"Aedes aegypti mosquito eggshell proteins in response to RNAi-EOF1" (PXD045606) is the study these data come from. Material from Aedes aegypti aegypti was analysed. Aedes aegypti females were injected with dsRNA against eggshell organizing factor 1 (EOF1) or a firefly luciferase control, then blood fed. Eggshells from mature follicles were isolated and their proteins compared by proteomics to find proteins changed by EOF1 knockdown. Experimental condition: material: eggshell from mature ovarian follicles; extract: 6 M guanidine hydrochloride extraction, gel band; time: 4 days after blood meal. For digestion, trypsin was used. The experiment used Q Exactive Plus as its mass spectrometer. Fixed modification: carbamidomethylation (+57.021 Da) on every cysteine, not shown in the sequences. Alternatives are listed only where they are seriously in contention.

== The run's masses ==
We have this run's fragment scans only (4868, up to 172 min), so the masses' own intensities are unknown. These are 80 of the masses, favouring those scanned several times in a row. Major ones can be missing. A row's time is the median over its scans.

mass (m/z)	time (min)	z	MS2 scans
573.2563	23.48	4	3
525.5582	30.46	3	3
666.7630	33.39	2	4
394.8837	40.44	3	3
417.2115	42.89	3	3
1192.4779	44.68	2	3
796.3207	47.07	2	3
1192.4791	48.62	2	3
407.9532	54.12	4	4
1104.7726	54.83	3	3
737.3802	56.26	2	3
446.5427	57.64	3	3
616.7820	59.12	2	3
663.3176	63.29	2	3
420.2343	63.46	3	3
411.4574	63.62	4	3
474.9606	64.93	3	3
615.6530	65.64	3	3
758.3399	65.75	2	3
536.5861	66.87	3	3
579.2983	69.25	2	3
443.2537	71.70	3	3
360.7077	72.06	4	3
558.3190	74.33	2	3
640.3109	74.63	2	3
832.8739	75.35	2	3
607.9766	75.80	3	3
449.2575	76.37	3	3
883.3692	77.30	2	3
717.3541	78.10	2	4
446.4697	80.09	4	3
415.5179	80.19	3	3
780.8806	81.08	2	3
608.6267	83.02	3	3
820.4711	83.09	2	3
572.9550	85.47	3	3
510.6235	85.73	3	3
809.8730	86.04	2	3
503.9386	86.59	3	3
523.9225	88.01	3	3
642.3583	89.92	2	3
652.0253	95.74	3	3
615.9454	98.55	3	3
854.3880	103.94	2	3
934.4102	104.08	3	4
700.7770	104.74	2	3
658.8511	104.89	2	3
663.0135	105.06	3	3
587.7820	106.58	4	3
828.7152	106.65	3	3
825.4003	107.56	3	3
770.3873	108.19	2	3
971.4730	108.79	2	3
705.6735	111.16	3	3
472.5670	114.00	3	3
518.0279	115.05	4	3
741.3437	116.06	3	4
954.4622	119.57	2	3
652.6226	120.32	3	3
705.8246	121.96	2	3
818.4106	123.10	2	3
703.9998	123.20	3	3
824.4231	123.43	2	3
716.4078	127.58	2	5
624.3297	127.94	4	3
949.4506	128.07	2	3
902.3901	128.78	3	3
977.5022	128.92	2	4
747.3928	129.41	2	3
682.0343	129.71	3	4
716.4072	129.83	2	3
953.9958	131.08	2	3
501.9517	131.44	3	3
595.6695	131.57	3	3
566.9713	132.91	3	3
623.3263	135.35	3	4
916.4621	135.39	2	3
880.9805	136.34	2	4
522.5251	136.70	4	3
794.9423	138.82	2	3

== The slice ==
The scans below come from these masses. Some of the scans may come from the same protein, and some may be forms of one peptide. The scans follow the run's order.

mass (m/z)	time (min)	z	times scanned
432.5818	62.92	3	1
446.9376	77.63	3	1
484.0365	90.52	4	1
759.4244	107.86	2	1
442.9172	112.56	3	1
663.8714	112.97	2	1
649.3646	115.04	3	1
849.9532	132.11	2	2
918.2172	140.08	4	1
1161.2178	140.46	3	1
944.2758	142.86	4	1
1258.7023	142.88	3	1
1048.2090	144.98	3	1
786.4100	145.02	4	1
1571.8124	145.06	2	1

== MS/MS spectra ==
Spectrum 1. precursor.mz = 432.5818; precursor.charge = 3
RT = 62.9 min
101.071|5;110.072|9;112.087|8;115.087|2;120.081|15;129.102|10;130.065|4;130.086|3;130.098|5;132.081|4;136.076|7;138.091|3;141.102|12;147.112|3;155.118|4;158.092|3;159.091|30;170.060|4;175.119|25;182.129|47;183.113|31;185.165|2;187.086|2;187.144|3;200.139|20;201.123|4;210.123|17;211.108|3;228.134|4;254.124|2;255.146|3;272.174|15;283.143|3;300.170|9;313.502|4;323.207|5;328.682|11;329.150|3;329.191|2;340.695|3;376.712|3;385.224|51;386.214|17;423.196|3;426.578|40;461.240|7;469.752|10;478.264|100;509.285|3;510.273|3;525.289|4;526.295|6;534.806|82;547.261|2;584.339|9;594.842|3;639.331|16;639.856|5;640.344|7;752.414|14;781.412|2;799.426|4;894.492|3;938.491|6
Leading candidate: QVIWLNRPNR
Certainty: 99%
From: AAEL008829-PA (AaeL_AAEL008829, A0A1S4FKP5)
Peaks accounted for:
101.071|5 "a(1)+";110.072|9 "?";112.087|8 "R-NH3 immonium";115.087|2 "?";120.081|15 "?";129.102|10 "?";130.065|4 "?";130.086|3 "?";130.098|5 "?";132.081|4 "?";136.076|7 "?";138.091|3 "?";141.102|12 "?";147.112|3 "?";155.118|4 "?";158.092|3 "y(1)-NH3+";159.091|30 "W immonium";170.060|4 "?";175.119|25 "y(1)+";182.129|47 "?";183.113|31 "?";185.165|2 "?";187.086|2 "?";187.144|3 "?";200.139|20 "a(2)+";201.123|4 "?";210.123|17 "b(2)-H2O+";211.108|3 "b(2)-NH3+";228.134|4 "b(2)+";254.124|2 "?";255.146|3 "?";272.174|15 "internal-IW-CO";283.143|3 "?";300.170|9 "internal-IW";313.502|4 "?";323.207|5 "b(3)-H2O+";328.682|11 "y(5)++";329.150|3 "?";329.191|2 "?";340.695|3 "?";376.712|3 "y(6)-NH3++";385.224|51 "y(6)++";386.214|17 "y(3)+";423.196|3 "?";426.578|40 "p-H2O+++";461.240|7 "?";469.752|10 "y(7)-NH3++";478.264|100 "y(7)++";509.285|3 "b(4)-H2O+";510.273|3 "b(4)-NH3+";525.289|4 "y(4)-NH3+";526.295|6 "y(8)-NH3++";534.806|82 "y(8)++";547.261|2 "?";584.339|9 "y(9)++";594.842|3 "?";639.331|16 "y(5)-NH3+";639.856|5 "?";640.344|7 "?";752.414|14 "y(6)-NH3+";781.412|2 "?";799.426|4 "?";894.492|3 "?";938.491|6 "y(7)-NH3+"

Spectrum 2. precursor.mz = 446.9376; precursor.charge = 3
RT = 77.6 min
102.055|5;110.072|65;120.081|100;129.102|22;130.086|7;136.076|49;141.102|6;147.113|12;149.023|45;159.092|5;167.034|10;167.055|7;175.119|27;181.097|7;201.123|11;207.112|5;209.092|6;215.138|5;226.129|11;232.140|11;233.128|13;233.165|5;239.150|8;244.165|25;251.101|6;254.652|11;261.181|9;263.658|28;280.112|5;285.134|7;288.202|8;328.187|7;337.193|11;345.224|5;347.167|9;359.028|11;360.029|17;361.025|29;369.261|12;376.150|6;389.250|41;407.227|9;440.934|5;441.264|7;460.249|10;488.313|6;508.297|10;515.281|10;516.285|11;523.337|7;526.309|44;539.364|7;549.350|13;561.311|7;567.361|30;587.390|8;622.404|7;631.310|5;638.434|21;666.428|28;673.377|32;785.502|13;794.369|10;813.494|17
Leading candidate: VRLPTVFHTIR
Certainty: 99%
From: AAEL008829-PA (AaeL_AAEL008829, A0A1S4FKP5)
Peaks accounted for:
102.055|5 "?";110.072|65 "H immonium";120.081|100 "b(2)-NH3++";129.102|22 "?";130.086|7 "?";136.076|49 "?";141.102|6 "?";147.113|12 "?";149.023|45 "?";159.092|5 "?";167.034|10 "?";167.055|7 "?";175.119|27 "y(1)+";181.097|7 "?";201.123|11 "internal-TV";207.112|5 "?";209.092|6 "?";215.138|5 "internal-TI";226.129|11 "?";232.140|11 "?";233.128|13 "?";233.165|5 "?";239.150|8 "b(2)-NH3+";244.165|25 "?";251.101|6 "?";254.652|11 "y(4)-H2O++";261.181|9 "?";263.658|28 "y(4)++";280.112|5 "?";285.134|7 "internal-FH";288.202|8 "y(2)+";328.187|7 "y(5)-H2O++";337.193|11 "y(5)++";345.224|5 "?";347.167|9 "?";359.028|11 "?";360.029|17 "?";361.025|29 "?";369.261|12 "b(3)+";376.150|6 "?";389.250|41 "y(3)+";407.227|9 "?";440.934|5 "p-H2O+++";441.264|7 "p-NH3+++";460.249|10 "?";488.313|6 "?";508.297|10 "y(4)-H2O+";515.281|10 "?";516.285|11 "?";523.337|7 "?";526.309|44 "y(4)+";539.364|7 "a(5)+";549.350|13 "b(5)-H2O+";561.311|7 "?";567.361|30 "b(5)+";587.390|8 "?";622.404|7 "?";631.310|5 "?";638.434|21 "a(6)+";666.428|28 "b(6)+";673.377|32 "y(5)+";785.502|13 "a(7)+";794.369|10 "?";813.494|17 "b(7)+"

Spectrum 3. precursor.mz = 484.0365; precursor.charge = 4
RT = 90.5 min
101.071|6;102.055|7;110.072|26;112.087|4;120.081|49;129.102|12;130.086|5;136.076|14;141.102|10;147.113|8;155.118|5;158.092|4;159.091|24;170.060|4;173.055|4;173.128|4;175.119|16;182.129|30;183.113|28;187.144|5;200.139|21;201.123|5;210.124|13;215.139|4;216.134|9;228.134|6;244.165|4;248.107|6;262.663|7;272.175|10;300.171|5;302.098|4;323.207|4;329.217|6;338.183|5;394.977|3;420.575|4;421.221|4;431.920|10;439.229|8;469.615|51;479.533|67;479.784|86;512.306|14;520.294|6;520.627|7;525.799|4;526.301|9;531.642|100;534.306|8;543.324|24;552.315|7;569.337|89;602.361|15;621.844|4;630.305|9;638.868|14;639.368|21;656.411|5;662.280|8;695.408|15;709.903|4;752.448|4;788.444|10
Leading candidate: QVIWLNRPNRIPGTIR
Certainty: 99%
From: AAEL008829-PA (AaeL_AAEL008829, A0A1S4FKP5)
Peaks accounted for:
101.071|6 "a(1)+";102.055|7 "?";110.072|26 "?";112.087|4 "R-NH3 immonium";120.081|49 "?";129.102|12 "?";130.086|5 "?";136.076|14 "?";141.102|10 "?";147.113|8 "?";155.118|5 "?";158.092|4 "y(1)-NH3+";159.091|24 "W immonium";170.060|4 "?";173.055|4 "?";173.128|4 "?";175.119|16 "y(1)+";182.129|30 "?";183.113|28 "?";187.144|5 "internal-TI-CO";200.139|21 "a(2)+";201.123|5 "?";210.124|13 "b(2)-H2O+";215.139|4 "internal-TI";216.134|9 "?";228.134|6 "b(2)+";244.165|4 "?";248.107|6 "?";262.663|7 "?";272.175|10 "internal-IW-CO";300.171|5 "internal-IW";302.098|4 "?";323.207|4 "b(3)-H2O+";329.217|6 "?";338.183|5 "?";394.977|3 "?";420.575|4 "?";421.221|4 "?";431.920|10 "y(11)+++";439.229|8 "?";469.615|51 "y(12)+++";479.533|67 "p-H2O++++";479.784|86 "p-NH3++++";512.306|14 "y(9)++";520.294|6 "?";520.627|7 "?";525.799|4 "?";526.301|9 "y(5)-NH3+";531.642|100 "y(13)+++";534.306|8 "?";543.324|24 "y(5)+";552.315|7 "?";569.337|89 "y(14)+++";602.361|15 "y(15)+++";621.844|4 "?";630.305|9 "?";638.868|14 "y(11)-NH3++";639.368|21 "b(10)++";656.411|5 "y(6)+";662.280|8 "?";695.408|15 "y(12)-NH3++";709.903|4 "?";752.448|4 "?";788.444|10 "y(13)-NH3++"

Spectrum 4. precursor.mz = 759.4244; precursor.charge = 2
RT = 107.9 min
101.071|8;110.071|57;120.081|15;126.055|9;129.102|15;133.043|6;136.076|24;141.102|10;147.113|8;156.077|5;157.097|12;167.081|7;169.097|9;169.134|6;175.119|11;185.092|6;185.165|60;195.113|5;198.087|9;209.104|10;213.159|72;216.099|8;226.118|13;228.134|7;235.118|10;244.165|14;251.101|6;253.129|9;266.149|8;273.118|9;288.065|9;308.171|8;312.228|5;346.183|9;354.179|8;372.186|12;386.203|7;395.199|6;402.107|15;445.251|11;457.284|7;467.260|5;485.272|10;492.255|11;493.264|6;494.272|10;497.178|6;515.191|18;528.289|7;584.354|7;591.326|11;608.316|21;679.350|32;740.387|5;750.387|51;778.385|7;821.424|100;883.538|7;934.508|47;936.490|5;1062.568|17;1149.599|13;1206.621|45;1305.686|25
Leading candidate: LVVGSQIAAAYVNGR
Certainty: 99%
From: AAEL008829-PA (AaeL_AAEL008829, A0A1S4FKP5)
Peaks accounted for:
101.071|8 "Q immonium";110.071|57 "?";120.081|15 "?";126.055|9 "?";129.102|15 "internal-VG-CO";133.043|6 "?";136.076|24 "Y immonium";141.102|10 "?";147.113|8 "?";156.077|5 "?";157.097|12 "internal-VG";167.081|7 "?";169.097|9 "?";169.134|6 "?";175.119|11 "y(1)+";185.092|6 "?";185.165|60 "a(2)+";195.113|5 "?";198.087|9 "internal-SQ-H2O";209.104|10 "?";213.159|72 "b(2)+";216.099|8 "internal-SQ";226.118|13 "?";228.134|7 "?";235.118|10 "?";244.165|14 "?";251.101|6 "?";253.129|9 "?";266.149|8 "?";273.118|9 "internal-GSQ";288.065|9 "?";308.171|8 "?";312.228|5 "b(3)+";346.183|9 "y(3)+";354.179|8 "?";372.186|12 "internal-VGSQ";386.203|7 "internal-GSQI";395.199|6 "?";402.107|15 "?";445.251|11 "y(4)+";457.284|7 "?";467.260|5 "?";485.272|10 "?";492.255|11 "?";493.264|6 "?";494.272|10 "?";497.178|6 "?";515.191|18 "?";528.289|7 "?";584.354|7 "?";591.326|11 "?";608.316|21 "y(5)+";679.350|32 "y(6)+";740.387|5 "?";750.387|51 "y(7)+";778.385|7 "?";821.424|100 "y(8)+";883.538|7 "?";934.508|47 "y(9)+";936.490|5 "?";1062.568|17 "y(10)+";1149.599|13 "y(11)+";1206.621|45 "y(12)+";1305.686|25 "y(13)+"

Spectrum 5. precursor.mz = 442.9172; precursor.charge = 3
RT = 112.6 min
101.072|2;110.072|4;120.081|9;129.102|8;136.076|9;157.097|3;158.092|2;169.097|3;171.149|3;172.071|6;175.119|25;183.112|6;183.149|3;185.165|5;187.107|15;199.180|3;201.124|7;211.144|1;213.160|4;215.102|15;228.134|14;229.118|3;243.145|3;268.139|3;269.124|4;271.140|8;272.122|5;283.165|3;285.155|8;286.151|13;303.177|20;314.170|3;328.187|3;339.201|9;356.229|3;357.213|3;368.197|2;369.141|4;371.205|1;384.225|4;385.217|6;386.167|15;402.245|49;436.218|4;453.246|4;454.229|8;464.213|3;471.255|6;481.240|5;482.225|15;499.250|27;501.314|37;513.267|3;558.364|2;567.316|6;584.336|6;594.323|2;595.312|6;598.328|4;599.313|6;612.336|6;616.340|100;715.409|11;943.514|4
Leading candidate: INGVDIVDVVQR
Certainty: 99%
From: AAEL008829-PA (AaeL_AAEL008829, A0A1S4FKP5)
Peaks accounted for:
101.072|2 "Q immonium";110.072|4 "?";120.081|9 "?";129.102|8 "internal-GV-CO";136.076|9 "?";157.097|3 "internal-GV";158.092|2 "y(1)-NH3+";169.097|3 "?";171.149|3 "?";172.071|6 "internal-NG";175.119|25 "y(1)+";183.112|6 "?";183.149|3 "?";185.165|5 "internal-IV-CO";187.107|15 "internal-VD-CO";199.180|3 "?";201.124|7 "internal-DI-CO";211.144|1 "?";213.160|4 "internal-IV";215.102|15 "internal-VD";228.134|14 "b(2)+";229.118|3 "internal-DI";243.145|3 "?";268.139|3 "?";269.124|4 "?";271.140|8 "internal-NGV";272.122|5 "internal-GVD";283.165|3 "?";285.155|8 "b(3)+";286.151|13 "y(2)-NH3+";303.177|20 "y(2)+";314.170|3 "internal-VDV";328.187|3 "internal-VDI";339.201|9 "?";356.229|3 "a(4)+";357.213|3 "?";368.197|2 "?";369.141|4 "?";371.205|1 "?";384.225|4 "b(4)+";385.217|6 "y(3)-NH3+";386.167|15 "internal-NGVD";402.245|49 "y(3)+";436.218|4 "?";453.246|4 "?";454.229|8 "?";464.213|3 "?";471.255|6 "a(5)+";481.240|5 "b(5)-H2O+";482.225|15 "b(5)-NH3+";499.250|27 "b(5)+";501.314|37 "y(4)+";513.267|3 "?";558.364|2 "?";567.316|6 "?";584.336|6 "a(6)+";594.323|2 "b(6)-H2O+";595.312|6 "b(6)-NH3+";598.328|4 "y(5)-H2O+";599.313|6 "y(5)-NH3+";612.336|6 "b(6)+";616.340|100 "y(5)+";715.409|11 "y(6)+";943.514|4 "y(8)+"

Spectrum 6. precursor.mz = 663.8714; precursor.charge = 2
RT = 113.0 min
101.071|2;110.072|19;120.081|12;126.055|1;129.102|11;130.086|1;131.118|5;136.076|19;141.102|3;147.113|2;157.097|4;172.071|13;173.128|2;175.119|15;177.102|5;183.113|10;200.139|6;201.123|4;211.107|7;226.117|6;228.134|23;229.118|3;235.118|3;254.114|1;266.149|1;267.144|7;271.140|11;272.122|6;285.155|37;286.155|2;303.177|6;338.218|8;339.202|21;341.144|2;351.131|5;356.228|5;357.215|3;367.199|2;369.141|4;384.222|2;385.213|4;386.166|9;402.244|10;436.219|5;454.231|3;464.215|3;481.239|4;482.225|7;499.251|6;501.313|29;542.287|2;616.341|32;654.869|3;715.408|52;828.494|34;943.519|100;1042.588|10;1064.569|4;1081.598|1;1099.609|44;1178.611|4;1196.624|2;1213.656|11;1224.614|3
The same neutral mass as scan 5, at another charge and at about the same time. Recurring here: that scan's b(5)+, y(1)+, y(2)+, y(3)+, y(4)+, y(5)+, y(6)+ and y(8)+.
Leading candidate: INGVDIVDVVQR
Certainty: 99%
From: AAEL008829-PA (AaeL_AAEL008829, A0A1S4FKP5)
Peaks accounted for:
101.071|2 "Q immonium";110.072|19 "?";120.081|12 "?";126.055|1 "?";129.102|11 "internal-GV-CO";130.086|1 "?";131.118|5 "?";136.076|19 "?";141.102|3 "?";147.113|2 "?";157.097|4 "internal-GV";172.071|13 "internal-NG";173.128|2 "?";175.119|15 "y(1)+";177.102|5 "?";183.113|10 "?";200.139|6 "a(2)+";201.123|4 "internal-DI-CO";211.107|7 "b(2)-NH3+";226.117|6 "?";228.134|23 "b(2)+";229.118|3 "internal-DI";235.118|3 "?";254.114|1 "?";266.149|1 "?";267.144|7 "b(3)-H2O+";271.140|11 "internal-NGV";272.122|6 "internal-GVD";285.155|37 "b(3)+";286.155|2 "?";303.177|6 "y(2)+";338.218|8 "?";339.202|21 "?";341.144|2 "?";351.131|5 "?";356.228|5 "a(4)+";357.215|3 "?";367.199|2 "b(4)-NH3+";369.141|4 "?";384.222|2 "b(4)+";385.213|4 "?";386.166|9 "internal-NGVD";402.244|10 "y(3)+";436.219|5 "?";454.231|3 "?";464.215|3 "?";481.239|4 "b(5)-H2O+";482.225|7 "b(5)-NH3+";499.251|6 "b(5)+";501.313|29 "y(4)+";542.287|2 "?";616.341|32 "y(5)+";654.869|3 "p-H2O++";715.408|52 "y(6)+";828.494|34 "y(7)+";943.519|100 "y(8)+";1042.588|10 "y(9)+";1064.569|4 "?";1081.598|1 "y(10)-H2O+";1099.609|44 "y(10)+";1178.611|4 "?";1196.624|2 "y(11)-NH3+";1213.656|11 "y(11)+";1224.614|3 "?"

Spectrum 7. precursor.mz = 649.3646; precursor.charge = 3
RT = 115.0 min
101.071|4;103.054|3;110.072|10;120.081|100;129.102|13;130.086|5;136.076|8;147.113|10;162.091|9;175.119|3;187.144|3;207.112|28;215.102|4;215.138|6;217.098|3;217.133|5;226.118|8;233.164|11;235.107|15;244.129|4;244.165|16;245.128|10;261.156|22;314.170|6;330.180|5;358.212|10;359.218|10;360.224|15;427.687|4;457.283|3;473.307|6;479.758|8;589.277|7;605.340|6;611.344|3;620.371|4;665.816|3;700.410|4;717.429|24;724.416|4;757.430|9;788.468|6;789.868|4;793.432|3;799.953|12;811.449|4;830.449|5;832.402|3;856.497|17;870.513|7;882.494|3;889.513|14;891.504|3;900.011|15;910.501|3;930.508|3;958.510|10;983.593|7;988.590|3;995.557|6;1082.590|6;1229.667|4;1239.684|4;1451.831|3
Leading candidate: FSLTRPQQVTAPFIVNK
Certainty: 99%
From: AAEL008829-PA (AaeL_AAEL008829, A0A1S4FKP5)
Peaks accounted for:
101.071|4 "Q immonium";103.054|3 "?";110.072|10 "?";120.081|100 "F immonium";129.102|13 "y(1)-H2O+";130.086|5 "y(1)-NH3+";136.076|8 "?";147.113|10 "y(1)+";162.091|9 "?";175.119|3 "?";187.144|3 "internal-LT-CO";207.112|28 "a(2)+";215.102|4 "?";215.138|6 "internal-LT";217.098|3 "b(2)-H2O+";217.133|5 "internal-PF-CO";226.118|8 "internal-PQ";233.164|11 "?";235.107|15 "b(2)+";244.129|4 "y(2)-NH3+";244.165|16 "?";245.128|10 "internal-PF";261.156|22 "y(2)+";314.170|6 "?";330.180|5 "b(3)-H2O+";358.212|10 "internal-PFI";359.218|10 "y(6)++";360.224|15 "y(3)+";427.687|4 "?";457.283|3 "internal-PFIV";473.307|6 "y(4)+";479.758|8 "b(8)++";589.277|7 "?";605.340|6 "b(5)+";611.344|3 "?";620.371|4 "y(5)+";665.816|3 "?";700.410|4 "?";717.429|24 "y(6)+";724.416|4 "?";757.430|9 "?";788.468|6 "y(7)+";789.868|4 "?";793.432|3 "?";799.953|12 "y(14)++";811.449|4 "?";830.449|5 "b(7)+";832.402|3 "?";856.497|17 "y(15)++";870.513|7 "?";882.494|3 "?";889.513|14 "y(8)+";891.504|3 "?";900.011|15 "y(16)++";910.501|3 "?";930.508|3 "a(8)+";958.510|10 "b(8)+";983.593|7 "?";988.590|3 "y(9)+";995.557|6 "?";1082.590|6 "?";1229.667|4 "b(11)+";1239.684|4 "?";1451.831|3 "?"

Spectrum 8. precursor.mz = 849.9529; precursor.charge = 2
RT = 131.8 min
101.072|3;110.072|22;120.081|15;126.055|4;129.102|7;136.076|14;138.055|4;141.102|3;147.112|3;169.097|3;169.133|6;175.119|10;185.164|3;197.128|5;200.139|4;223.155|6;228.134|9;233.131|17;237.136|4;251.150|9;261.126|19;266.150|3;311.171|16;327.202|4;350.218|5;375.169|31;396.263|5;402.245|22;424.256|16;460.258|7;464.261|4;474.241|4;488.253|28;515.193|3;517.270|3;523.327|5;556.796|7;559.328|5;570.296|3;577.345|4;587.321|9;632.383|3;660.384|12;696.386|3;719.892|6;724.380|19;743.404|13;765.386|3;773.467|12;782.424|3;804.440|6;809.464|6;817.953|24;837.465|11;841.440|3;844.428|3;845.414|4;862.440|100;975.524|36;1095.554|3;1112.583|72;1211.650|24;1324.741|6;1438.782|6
Leading candidate: M(ox)INLVHLPTFDNLR
Certainty: 99%
From: AAEL008829-PA (AaeL_AAEL008829, A0A1S4FKP5)
Peaks accounted for:
101.072|3 "?";110.072|22 "H immonium";120.081|15 "F immonium";126.055|4 "?";129.102|7 "?";136.076|14 "?";138.055|4 "?";141.102|3 "?";147.112|3 "?";169.097|3 "?";169.133|6 "?";175.119|10 "y(1)+";185.164|3 "?";197.128|5 "b(2)-CH4SO+";200.139|4 "internal-IN-CO";223.155|6 "internal-HL-CO";228.134|9 "internal-IN";233.131|17 "a(2)+";237.136|4 "internal-VH";251.150|9 "internal-HL";261.126|19 "b(2)+";266.150|3 "?";311.171|16 "b(3)-CH4SO+";327.202|4 "internal-NLV";350.218|5 "internal-LVH";375.169|31 "b(3)+";396.263|5 "?";402.245|22 "y(3)+";424.256|16 "b(4)-CH4SO+";460.258|7 "a(4)+";464.261|4 "internal-NLVH";474.241|4 "?";488.253|28 "b(4)+";515.193|3 "?";517.270|3 "y(4)+";523.327|5 "b(5)-CH4SO+";556.796|7 "y(9)++";559.328|5 "a(5)+";570.296|3 "b(5)-NH3+";577.345|4 "?";587.321|9 "b(5)+";632.383|3 "?";660.384|12 "b(6)-CH4SO+";696.386|3 "a(6)+";719.892|6 "y(12)++";724.380|19 "b(6)+";743.404|13 "?";765.386|3 "y(6)+";773.467|12 "b(7)-CH4SO+";782.424|3 "?";804.440|6 "?";809.464|6 "a(7)+";817.953|24 "p-CH4SO++";837.465|11 "b(7)+";841.440|3 "p-NH3++";844.428|3 "y(7)-H2O+";845.414|4 "y(7)-NH3+";862.440|100 "y(7)+";975.524|36 "y(8)+";1095.554|3 "y(9)-NH3+";1112.583|72 "y(9)+";1211.650|24 "y(10)+";1324.741|6 "y(11)+";1438.782|6 "y(12)+"

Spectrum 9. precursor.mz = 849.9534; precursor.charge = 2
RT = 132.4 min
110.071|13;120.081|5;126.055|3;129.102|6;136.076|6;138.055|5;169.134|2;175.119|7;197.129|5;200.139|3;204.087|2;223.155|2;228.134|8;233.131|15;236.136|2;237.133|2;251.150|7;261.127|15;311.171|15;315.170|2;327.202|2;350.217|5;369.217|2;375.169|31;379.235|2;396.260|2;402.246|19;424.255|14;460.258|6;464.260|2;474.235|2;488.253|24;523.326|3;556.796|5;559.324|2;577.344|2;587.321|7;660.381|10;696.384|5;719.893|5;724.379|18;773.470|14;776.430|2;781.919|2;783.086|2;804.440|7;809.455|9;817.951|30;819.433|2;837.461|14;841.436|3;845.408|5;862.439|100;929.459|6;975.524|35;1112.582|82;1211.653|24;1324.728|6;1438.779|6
Same precursor as scan 8. The peaks in common include that scan's y(7)+, y(8)+, y(9)+, y(9)++, y(10)+, y(11)+, y(12)+ and y(12)++.
Leading candidate: M(ox)INLVHLPTFDNLR
Certainty: 99%
From: AAEL008829-PA (AaeL_AAEL008829, A0A1S4FKP5)
Peaks accounted for:
110.071|13 "H immonium";120.081|5 "F immonium";126.055|3 "?";129.102|6 "?";136.076|6 "?";138.055|5 "?";169.134|2 "?";175.119|7 "y(1)+";197.129|5 "b(2)-CH4SO+";200.139|3 "internal-IN-CO";204.087|2 "?";223.155|2 "internal-HL-CO";228.134|8 "internal-IN";233.131|15 "a(2)+";236.136|2 "?";237.133|2 "internal-VH";251.150|7 "internal-HL";261.127|15 "b(2)+";311.171|15 "b(3)-CH4SO+";315.170|2 "?";327.202|2 "internal-NLV";350.217|5 "internal-LVH";369.217|2 "?";375.169|31 "b(3)+";379.235|2 "?";396.260|2 "?";402.246|19 "y(3)+";424.255|14 "b(4)-CH4SO+";460.258|6 "a(4)+";464.260|2 "internal-NLVH";474.235|2 "?";488.253|24 "b(4)+";523.326|3 "b(5)-CH4SO+";556.796|5 "y(9)++";559.324|2 "a(5)+";577.344|2 "?";587.321|7 "b(5)+";660.381|10 "b(6)-CH4SO+";696.384|5 "a(6)+";719.893|5 "y(12)++";724.379|18 "b(6)+";773.470|14 "b(7)-CH4SO+";776.430|2 "y(13)++";781.919|2 "?";783.086|2 "?";804.440|7 "?";809.455|9 "?";817.951|30 "p-CH4SO++";819.433|2 "?";837.461|14 "b(7)+";841.436|3 "p-NH3++";845.408|5 "y(7)-NH3+";862.439|100 "y(7)+";929.459|6 "?";975.524|35 "y(8)+";1112.582|82 "y(9)+";1211.653|24 "y(10)+";1324.728|6 "y(11)+";1438.779|6 "y(12)+"

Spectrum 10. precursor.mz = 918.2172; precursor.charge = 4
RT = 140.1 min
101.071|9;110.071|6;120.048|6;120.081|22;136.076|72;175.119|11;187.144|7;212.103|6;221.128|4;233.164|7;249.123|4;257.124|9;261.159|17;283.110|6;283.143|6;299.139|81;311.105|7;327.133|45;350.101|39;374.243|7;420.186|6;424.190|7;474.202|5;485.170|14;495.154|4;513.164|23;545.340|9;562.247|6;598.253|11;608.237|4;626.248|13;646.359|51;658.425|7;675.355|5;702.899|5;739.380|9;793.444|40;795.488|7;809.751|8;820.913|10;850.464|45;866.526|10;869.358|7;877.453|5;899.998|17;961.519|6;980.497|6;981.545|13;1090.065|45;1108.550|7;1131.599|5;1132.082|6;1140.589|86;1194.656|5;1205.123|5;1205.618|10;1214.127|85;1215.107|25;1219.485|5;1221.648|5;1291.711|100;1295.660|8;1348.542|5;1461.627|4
Leading candidate: SDM(ox)YLYGAQIGALHIGGM(ox)LNQIPNVDAHLASVIR
Certainty: 90%
From: AAEL008829-PA (AaeL_AAEL008829, A0A1S4FKP5)
Peaks accounted for:
101.071|9 "Q immonium";110.071|6 "H immonium";120.048|6 "?";120.081|22 "?";136.076|72 "Y immonium";175.119|11 "y(1)+";187.144|7 "?";212.103|6 "?";221.128|4 "?";233.164|7 "?";249.123|4 "?";257.124|9 "internal-GAQ";261.159|17 "?";283.110|6 "?";283.143|6 "?";299.139|81 "?";311.105|7 "?";327.133|45 "?";350.101|39 "b(3)+";374.243|7 "?";420.186|6 "internal-YGAQ";424.190|7 "internal-M(ox)YL";474.202|5 "?";485.170|14 "a(4)+";495.154|4 "b(4)-H2O+";513.164|23 "b(4)+";545.340|9 "y(5)+";562.247|6 "b(5)-CH4SO+";598.253|11 "a(5)+";608.237|4 "b(5)-H2O+";626.248|13 "b(5)+";646.359|51 "y(12)++";658.425|7 "y(6)+";675.355|5 "?";702.899|5 "y(13)++";739.380|9 "?";793.444|40 "?";795.488|7 "y(7)+";809.751|8 "?";820.913|10 "?";850.464|45 "?";866.526|10 "y(8)+";869.358|7 "?";877.453|5 "?";899.998|17 "?";961.519|6 "?";980.497|6 "?";981.545|13 "y(9)+";1090.065|45 "?";1108.550|7 "?";1131.599|5 "?";1132.082|6 "?";1140.589|86 "?";1194.656|5 "y(11)+";1205.123|5 "?";1205.618|10 "?";1214.127|85 "?";1215.107|25 "?";1219.485|5 "?";1221.648|5 "?";1291.711|100 "y(12)+";1295.660|8 "?";1348.542|5 "?";1461.627|4 "?"

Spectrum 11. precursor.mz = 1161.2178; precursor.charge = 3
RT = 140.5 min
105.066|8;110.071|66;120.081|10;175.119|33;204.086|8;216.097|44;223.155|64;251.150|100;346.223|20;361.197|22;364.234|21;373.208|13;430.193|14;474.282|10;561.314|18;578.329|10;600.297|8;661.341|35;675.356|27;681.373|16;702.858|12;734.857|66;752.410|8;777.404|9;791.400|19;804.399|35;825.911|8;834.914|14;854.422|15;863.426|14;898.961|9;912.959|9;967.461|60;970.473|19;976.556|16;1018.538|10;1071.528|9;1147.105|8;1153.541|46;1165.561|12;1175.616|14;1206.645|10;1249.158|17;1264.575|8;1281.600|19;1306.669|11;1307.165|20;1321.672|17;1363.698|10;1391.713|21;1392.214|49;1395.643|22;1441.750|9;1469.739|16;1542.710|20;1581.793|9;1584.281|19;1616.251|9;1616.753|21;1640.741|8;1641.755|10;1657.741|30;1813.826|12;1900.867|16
Leading candidate: HLIVDRLETEDM(ox)ISGVDFNQWYENSLWR
Certainty: 99%
From: AAEL008829-PA (AaeL_AAEL008829, A0A1S4FKP5)
Peaks accounted for:
105.066|8 "?";110.071|66 "H immonium";120.081|10 "F immonium";175.119|33 "y(1)+";204.086|8 "?";216.097|44 "?";223.155|64 "a(2)+";251.150|100 "b(2)+";346.223|20 "b(3)-H2O+";361.197|22 "y(2)+";364.234|21 "b(3)+";373.208|13 "?";430.193|14 "?";474.282|10 "y(3)+";561.314|18 "y(4)+";578.329|10 "b(5)+";600.297|8 "?";661.341|35 "b(11)++";675.356|27 "y(5)+";681.373|16 "?";702.858|12 "?";734.857|66 "b(12)++";752.410|8 "?";777.404|9 "?";791.400|19 "b(13)++";804.399|35 "y(6)+";825.911|8 "b(14)-H2O++";834.914|14 "b(14)++";854.422|15 "b(15)-H2O++";863.426|14 "b(15)++";898.961|9 "?";912.959|9 "b(16)++";967.461|60 "y(7)+";970.473|19 "b(17)++";976.556|16 "b(8)+";1018.538|10 "?";1071.528|9 "?";1147.105|8 "?";1153.541|46 "y(8)+";1165.561|12 "?";1175.616|14 "?";1206.645|10 "b(10)+";1249.158|17 "?";1264.575|8 "y(9)-NH3+";1281.600|19 "y(9)+";1306.669|11 "?";1307.165|20 "?";1321.672|17 "b(11)+";1363.698|10 "?";1391.713|21 "?";1392.214|49 "?";1395.643|22 "y(10)+";1441.750|9 "?";1469.739|16 "?";1542.710|20 "y(11)+";1581.793|9 "b(13)+";1584.281|19 "?";1616.251|9 "y(26)++";1616.753|21 "y(26)++ iso1";1640.741|8 "?";1641.755|10 "?";1657.741|30 "y(12)+";1813.826|12 "y(14)+";1900.867|16 "y(15)+"

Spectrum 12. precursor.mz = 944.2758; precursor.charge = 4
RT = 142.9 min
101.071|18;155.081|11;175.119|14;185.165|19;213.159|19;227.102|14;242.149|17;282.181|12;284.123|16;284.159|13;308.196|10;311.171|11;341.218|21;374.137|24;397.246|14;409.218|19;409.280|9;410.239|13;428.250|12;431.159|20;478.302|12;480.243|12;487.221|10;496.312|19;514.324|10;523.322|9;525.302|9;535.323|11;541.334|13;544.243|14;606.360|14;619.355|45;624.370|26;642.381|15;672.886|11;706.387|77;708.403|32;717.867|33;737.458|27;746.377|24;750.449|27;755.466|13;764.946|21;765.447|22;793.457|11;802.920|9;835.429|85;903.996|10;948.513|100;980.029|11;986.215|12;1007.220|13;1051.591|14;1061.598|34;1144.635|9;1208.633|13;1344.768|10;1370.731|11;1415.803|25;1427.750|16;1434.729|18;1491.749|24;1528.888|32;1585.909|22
Leading candidate: VLQSLTLPPILNSKPFGPPVAIGPEM(ox)IIESPISFR
Certainty: 99%
From: AAEL008829-PA (AaeL_AAEL008829, A0A1S4FKP5)
Peaks accounted for:
101.071|18 "Q immonium";155.081|11 "internal-GP";175.119|14 "y(1)+";185.165|19 "a(2)+";213.159|19 "b(2)+";227.102|14 "internal-PE";242.149|17 "internal-LQ";282.181|12 "?";284.123|16 "internal-GPE";284.159|13 "?";308.196|10 "internal-LPP";311.171|11 "?";341.218|21 "b(3)+";374.137|24 "internal-PEM(ox)";397.246|14 "?";409.218|19 "y(3)+";409.280|9 "?";410.239|13 "b(4)-H2O+";428.250|12 "b(4)+";431.159|20 "internal-GPEM(ox)";478.302|12 "internal-PPVAI";480.243|12 "?";487.221|10 "internal-PEM(ox)I";496.312|19 "?";514.324|10 "?";523.322|9 "b(5)-H2O+";525.302|9 "internal-PILNS";535.323|11 "internal-PPILN";541.334|13 "b(5)+";544.243|14 "?";606.360|14 "?";619.355|45 "y(5)+";624.370|26 "b(6)-H2O+";642.381|15 "b(6)+";672.886|11 "?";706.387|77 "y(6)+";708.403|32 "?";717.867|33 "y(12)++";737.458|27 "b(7)-H2O+";746.377|24 "y(13)++";750.449|27 "?";755.466|13 "b(7)+";764.946|21 "?";765.447|22 "?";793.457|11 "?";802.920|9 "y(14)++";835.429|85 "y(7)+";903.996|10 "?";948.513|100 "y(8)+";980.029|11 "?";986.215|12 "?";1007.220|13 "y(28)+++";1051.591|14 "?";1061.598|34 "y(9)+";1144.635|9 "y(10)-CH4SO+";1208.633|13 "y(10)+";1344.768|10 "?";1370.731|11 "y(12)-CH4SO+";1415.803|25 "?";1427.750|16 "y(13)-CH4SO+";1434.729|18 "y(12)+";1491.749|24 "y(13)+";1528.888|32 "?";1585.909|22 "?"

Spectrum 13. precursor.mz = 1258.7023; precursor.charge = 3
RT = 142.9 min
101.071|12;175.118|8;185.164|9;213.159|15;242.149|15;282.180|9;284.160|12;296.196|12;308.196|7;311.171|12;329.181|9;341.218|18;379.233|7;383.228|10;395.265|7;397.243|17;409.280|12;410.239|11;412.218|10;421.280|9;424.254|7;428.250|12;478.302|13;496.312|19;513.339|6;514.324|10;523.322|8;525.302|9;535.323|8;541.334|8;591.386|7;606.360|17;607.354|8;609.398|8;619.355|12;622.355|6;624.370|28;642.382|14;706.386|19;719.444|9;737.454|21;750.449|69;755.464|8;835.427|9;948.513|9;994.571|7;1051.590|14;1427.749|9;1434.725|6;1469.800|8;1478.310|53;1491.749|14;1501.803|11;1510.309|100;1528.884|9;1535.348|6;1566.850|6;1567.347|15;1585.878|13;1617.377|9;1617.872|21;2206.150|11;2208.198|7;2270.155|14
The same neutral mass as scan 12, in a different charge state and at about the same time. The peaks in common include scan 12's b(7)+, y(1)+, y(5)+, y(6)+, y(7)+, y(8)+, y(12)+ and y(13)+.
Leading candidate: VLQSLTLPPILNSKPFGPPVAIGPEM(ox)IIESPISFR
Certainty: 90%
From: AAEL008829-PA (AaeL_AAEL008829, A0A1S4FKP5)
Peaks accounted for:
101.071|12 "Q immonium";175.118|8 "y(1)+";185.164|9 "a(2)+";213.159|15 "b(2)+";242.149|15 "internal-LQ";282.180|9 "?";284.160|12 "?";296.196|12 "?";308.196|7 "internal-LPP";311.171|12 "internal-LQS-H2O";329.181|9 "internal-LQS";341.218|18 "b(3)+";379.233|7 "?";383.228|10 "?";395.265|7 "?";397.243|17 "?";409.280|12 "?";410.239|11 "b(4)-H2O+";412.218|10 "?";421.280|9 "internal-LPPI";424.254|7 "?";428.250|12 "b(4)+";478.302|13 "internal-PPVAI";496.312|19 "?";513.339|6 "a(5)+";514.324|10 "?";523.322|8 "b(5)-H2O+";525.302|9 "internal-PILNS";535.323|8 "internal-PPILN";541.334|8 "b(5)+";591.386|7 "?";606.360|17 "?";607.354|8 "?";609.398|8 "?";619.355|12 "y(5)+";622.355|6 "internal-PPILNS";624.370|28 "b(6)-H2O+";642.382|14 "b(6)+";706.386|19 "y(6)+";719.444|9 "?";737.454|21 "b(7)-H2O+";750.449|69 "?";755.464|8 "b(7)+";835.427|9 "y(7)+";948.513|9 "y(8)+";994.571|7 "?";1051.590|14 "?";1427.749|9 "y(13)-CH4SO+";1434.725|6 "y(12)+";1469.800|8 "?";1478.310|53 "y(28)-CH4SO++";1491.749|14 "y(13)+";1501.803|11 "y(28)-NH3++";1510.309|100 "y(28)++";1528.884|9 "?";1535.348|6 "?";1566.850|6 "y(29)++";1567.347|15 "y(29)++ iso1";1585.878|13 "?";1617.377|9 "y(30)++";1617.872|21 "y(30)++ iso1";2206.150|11 "?";2208.198|7 "?";2270.155|14 "?"

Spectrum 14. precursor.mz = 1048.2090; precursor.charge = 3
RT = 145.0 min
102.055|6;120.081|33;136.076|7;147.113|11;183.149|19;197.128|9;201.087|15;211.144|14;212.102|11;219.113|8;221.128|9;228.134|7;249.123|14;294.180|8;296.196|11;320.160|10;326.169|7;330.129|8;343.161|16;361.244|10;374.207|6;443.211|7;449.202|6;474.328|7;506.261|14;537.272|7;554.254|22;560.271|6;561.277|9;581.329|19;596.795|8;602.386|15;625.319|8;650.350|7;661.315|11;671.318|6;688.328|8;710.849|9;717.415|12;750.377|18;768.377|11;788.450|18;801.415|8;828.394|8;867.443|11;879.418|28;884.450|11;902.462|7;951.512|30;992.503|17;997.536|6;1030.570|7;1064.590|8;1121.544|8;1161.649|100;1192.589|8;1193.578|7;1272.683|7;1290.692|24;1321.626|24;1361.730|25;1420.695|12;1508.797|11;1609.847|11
Leading candidate: INDPNPVEIEAEVITFAEPIYADQLTIK
Certainty: 99%
From: AAEL008829-PA (AaeL_AAEL008829, A0A1S4FKP5)
Peaks accounted for:
102.055|6 "E immonium";120.081|33 "F immonium";136.076|7 "Y immonium";147.113|11 "y(1)+";183.149|19 "internal-PI-CO";197.128|9 "internal-PV";201.087|15 "internal-EA";211.144|14 "internal-PI";212.102|11 "internal-PN";219.113|8 "internal-FA";221.128|9 "internal-TF-CO";228.134|7 "b(2)+";249.123|14 "internal-TF";294.180|8 "?";296.196|11 "?";320.160|10 "internal-TFA";326.169|7 "internal-PVE";330.129|8 "internal-EAE";343.161|16 "b(3)+";361.244|10 "y(3)+";374.207|6 "internal-PIY";443.211|7 "internal-EIEA";449.202|6 "internal-TFAE";474.328|7 "y(4)+";506.261|14 "?";537.272|7 "?";554.254|22 "b(5)+";560.271|6 "internal-PIYAD";561.277|9 "?";581.329|19 "y(10)++";596.795|8 "?";602.386|15 "y(5)+";625.319|8 "?";650.350|7 "internal-PNPVEI";661.315|11 "?";671.318|6 "?";688.328|8 "internal-PIYADQ";710.849|9 "?";717.415|12 "y(6)+";750.377|18 "b(7)+";768.377|11 "?";788.450|18 "y(7)+";801.415|8 "?";828.394|8 "?";867.443|11 "?";879.418|28 "b(8)+";884.450|11 "?";902.462|7 "?";951.512|30 "y(8)+";992.503|17 "b(9)+";997.536|6 "?";1030.570|7 "?";1064.590|8 "y(9)+";1121.544|8 "b(10)+";1161.649|100 "y(10)+";1192.589|8 "b(11)+";1193.578|7 "?";1272.683|7 "y(11)-H2O+";1290.692|24 "y(11)+";1321.626|24 "b(12)+";1361.730|25 "y(12)+";1420.695|12 "b(13)+";1508.797|11 "y(13)+";1609.847|11 "y(14)+"

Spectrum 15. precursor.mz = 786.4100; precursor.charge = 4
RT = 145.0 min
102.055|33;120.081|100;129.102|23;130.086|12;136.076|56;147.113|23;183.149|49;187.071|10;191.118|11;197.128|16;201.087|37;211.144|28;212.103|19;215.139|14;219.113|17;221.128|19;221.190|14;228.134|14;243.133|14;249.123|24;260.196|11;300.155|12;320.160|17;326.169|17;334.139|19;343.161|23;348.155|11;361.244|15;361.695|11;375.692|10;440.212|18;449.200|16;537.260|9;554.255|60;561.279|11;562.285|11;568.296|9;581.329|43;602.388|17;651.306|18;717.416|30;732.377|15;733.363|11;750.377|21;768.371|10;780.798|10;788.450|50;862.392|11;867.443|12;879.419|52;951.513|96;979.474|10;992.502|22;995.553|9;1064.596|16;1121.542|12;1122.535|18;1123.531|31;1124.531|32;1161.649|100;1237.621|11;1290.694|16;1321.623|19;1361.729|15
The same neutral mass as scan 14, at another charge and at about the same time. Recurring here: scan 14's y(6)+, y(7)+, y(8)+, y(9)+, y(10)+, y(10)++, y(11)+ and y(12)+.
Leading candidate: INDPNPVEIEAEVITFAEPIYADQLTIK
Certainty: 99%
From: AAEL008829-PA (AaeL_AAEL008829, A0A1S4FKP5)
Peaks accounted for:
102.055|33 "E immonium";120.081|100 "F immonium";129.102|23 "y(1)-H2O+";130.086|12 "y(1)-NH3+";136.076|56 "Y immonium";147.113|23 "y(1)+";183.149|49 "internal-PI-CO";187.071|10 "internal-AD";191.118|11 "internal-FA-CO";197.128|16 "internal-PV";201.087|37 "internal-EA";211.144|28 "internal-PI";212.103|19 "internal-PN";215.139|14 "internal-IT";219.113|17 "internal-FA";221.128|19 "internal-TF-CO";221.190|14 "?";228.134|14 "b(2)+";243.133|14 "internal-EI";249.123|24 "internal-TF";260.196|11 "y(2)+";300.155|12 "internal-AEV";320.160|17 "internal-TFA";326.169|17 "internal-PVE";334.139|19 "?";343.161|23 "b(3)+";348.155|11 "internal-FAE";361.244|15 "y(3)+";361.695|11 "?";375.692|10 "?";440.212|18 "b(4)+";449.200|16 "internal-TFAE";537.260|9 "?";554.255|60 "b(5)+";561.279|11 "?";562.285|11 "?";568.296|9 "internal-PVEIE";581.329|43 "y(10)++";602.388|17 "y(5)+";651.306|18 "b(6)+";717.416|30 "y(6)+";732.377|15 "?";733.363|11 "?";750.377|21 "b(7)+";768.371|10 "?";780.798|10 "?";788.450|50 "y(7)+";862.392|11 "b(8)-NH3+";867.443|12 "?";879.419|52 "b(8)+";951.513|96 "y(8)+";979.474|10 "?";992.502|22 "b(9)+";995.553|9 "?";1064.596|16 "y(9)+";1121.542|12 "b(10)+";1122.535|18 "?";1123.531|31 "?";1124.531|32 "?";1161.649|100 "y(10)+";1237.621|11 "?";1290.694|16 "y(11)+";1321.623|19 "b(12)+";1361.729|15 "y(12)+"

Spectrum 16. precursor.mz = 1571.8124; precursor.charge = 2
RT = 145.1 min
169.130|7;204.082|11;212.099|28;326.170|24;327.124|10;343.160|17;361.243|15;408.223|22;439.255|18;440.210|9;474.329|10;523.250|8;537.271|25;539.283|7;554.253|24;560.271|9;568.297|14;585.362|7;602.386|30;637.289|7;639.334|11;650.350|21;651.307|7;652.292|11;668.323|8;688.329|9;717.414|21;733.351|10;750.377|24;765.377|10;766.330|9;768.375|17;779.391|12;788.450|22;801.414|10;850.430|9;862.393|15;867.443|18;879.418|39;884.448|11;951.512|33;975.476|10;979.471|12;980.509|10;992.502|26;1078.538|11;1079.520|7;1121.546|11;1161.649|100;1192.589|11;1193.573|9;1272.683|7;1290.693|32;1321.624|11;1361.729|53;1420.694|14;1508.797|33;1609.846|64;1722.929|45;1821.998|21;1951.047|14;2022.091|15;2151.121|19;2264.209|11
The same neutral mass as scan 15, in a different charge state and at about the same time. Shared peaks include scan 15's y(3)+, y(5)+, y(6)+, y(7)+, y(8)+, y(10)+, y(11)+ and y(12)+.
Leading candidate: INDPNPVEIEAEVITFAEPIYADQLTIK
Certainty: 99%
From: AAEL008829-PA (AaeL_AAEL008829, A0A1S4FKP5)
Peaks accounted for:
169.130|7 "?";204.082|11 "?";212.099|28 "?";326.170|24 "internal-PVE";327.124|10 "?";343.160|17 "b(3)+";361.243|15 "y(3)+";408.223|22 "internal-PNPV";439.255|18 "internal-PVEI";440.210|9 "b(4)+";474.329|10 "y(4)+";523.250|8 "?";537.271|25 "?";539.283|7 "?";554.253|24 "b(5)+";560.271|9 "internal-PIYAD";568.297|14 "internal-PVEIE";585.362|7 "y(5)-NH3+";602.386|30 "y(5)+";637.289|7 "?";639.334|11 "internal-PVEIEA";650.350|21 "internal-PNPVEI";651.307|7 "b(6)+";652.292|11 "?";668.323|8 "?";688.329|9 "internal-PIYADQ";717.414|21 "y(6)+";733.351|10 "b(7)-NH3+";750.377|24 "b(7)+";765.377|10 "?";766.330|9 "?";768.375|17 "?";779.391|12 "?";788.450|22 "y(7)+";801.414|10 "?";850.430|9 "?";862.393|15 "b(8)-NH3+";867.443|18 "?";879.418|39 "b(8)+";884.448|11 "?";951.512|33 "y(8)+";975.476|10 "b(9)-NH3+";979.471|12 "?";980.509|10 "?";992.502|26 "b(9)+";1078.538|11 "?";1079.520|7 "?";1121.546|11 "b(10)+";1161.649|100 "y(10)+";1192.589|11 "b(11)+";1193.573|9 "?";1272.683|7 "y(11)-H2O+";1290.693|32 "y(11)+";1321.624|11 "b(12)+";1361.729|53 "y(12)+";1420.694|14 "b(13)+";1508.797|33 "y(13)+";1609.846|64 "y(14)+";1722.929|45 "y(15)+";1821.998|21 "y(16)+";1951.047|14 "y(17)+";2022.091|15 "y(18)+";2151.121|19 "y(19)+";2264.209|11 "y(20)+"

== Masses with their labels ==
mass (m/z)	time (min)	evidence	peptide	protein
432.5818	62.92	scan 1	QVIWLNRPNR	AAEL008829-PA (A0A1S4FKP5)
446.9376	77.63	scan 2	VRLPTVFHTIR	AAEL008829-PA (A0A1S4FKP5)
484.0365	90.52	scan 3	QVIWLNRPNRIPGTIR	AAEL008829-PA (A0A1S4FKP5)
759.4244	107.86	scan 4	LVVGSQIAAAYVNGR	AAEL008829-PA (A0A1S4FKP5)
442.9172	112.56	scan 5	INGVDIVDVVQR	AAEL008829-PA (A0A1S4FKP5)
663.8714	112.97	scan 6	INGVDIVDVVQR	AAEL008829-PA (A0A1S4FKP5)
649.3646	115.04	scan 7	FSLTRPQQVTAPFIVNK	AAEL008829-PA (A0A1S4FKP5)
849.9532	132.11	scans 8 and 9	M(ox)INLVHLPTFDNLR	AAEL008829-PA (A0A1S4FKP5)
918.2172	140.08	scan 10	SDM(ox)YLYGAQIGALHIGGM(ox)LNQIPNVDAHLASVIR	AAEL008829-PA (A0A1S4FKP5)
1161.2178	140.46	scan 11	HLIVDRLETEDM(ox)ISGVDFNQWYENSLWR	AAEL008829-PA (A0A1S4FKP5)
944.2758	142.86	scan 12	VLQSLTLPPILNSKPFGPPVAIGPEM(ox)IIESPISFR	AAEL008829-PA (A0A1S4FKP5)
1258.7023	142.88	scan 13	VLQSLTLPPILNSKPFGPPVAIGPEM(ox)IIESPISFR	AAEL008829-PA (A0A1S4FKP5)
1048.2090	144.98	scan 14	INDPNPVEIEAEVITFAEPIYADQLTIK	AAEL008829-PA (A0A1S4FKP5)
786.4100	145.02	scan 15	INDPNPVEIEAEVITFAEPIYADQLTIK	AAEL008829-PA (A0A1S4FKP5)
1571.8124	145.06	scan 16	INDPNPVEIEAEVITFAEPIYADQLTIK	AAEL008829-PA (A0A1S4FKP5)

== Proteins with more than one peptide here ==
- Scans 1, 2, 3, 4, 5, 6, 7, 8, 9, 10, 11, 12, 13, 14, 15 and 16: 11 peptides of AAEL008829-PA (AaeL_AAEL008829, A0A1S4FKP5). These scans cover residues 1149-1194, 1245-1260, 1383-1416, 1459-1486, 1595-1668 and 1697-1708 of its 2198 residues.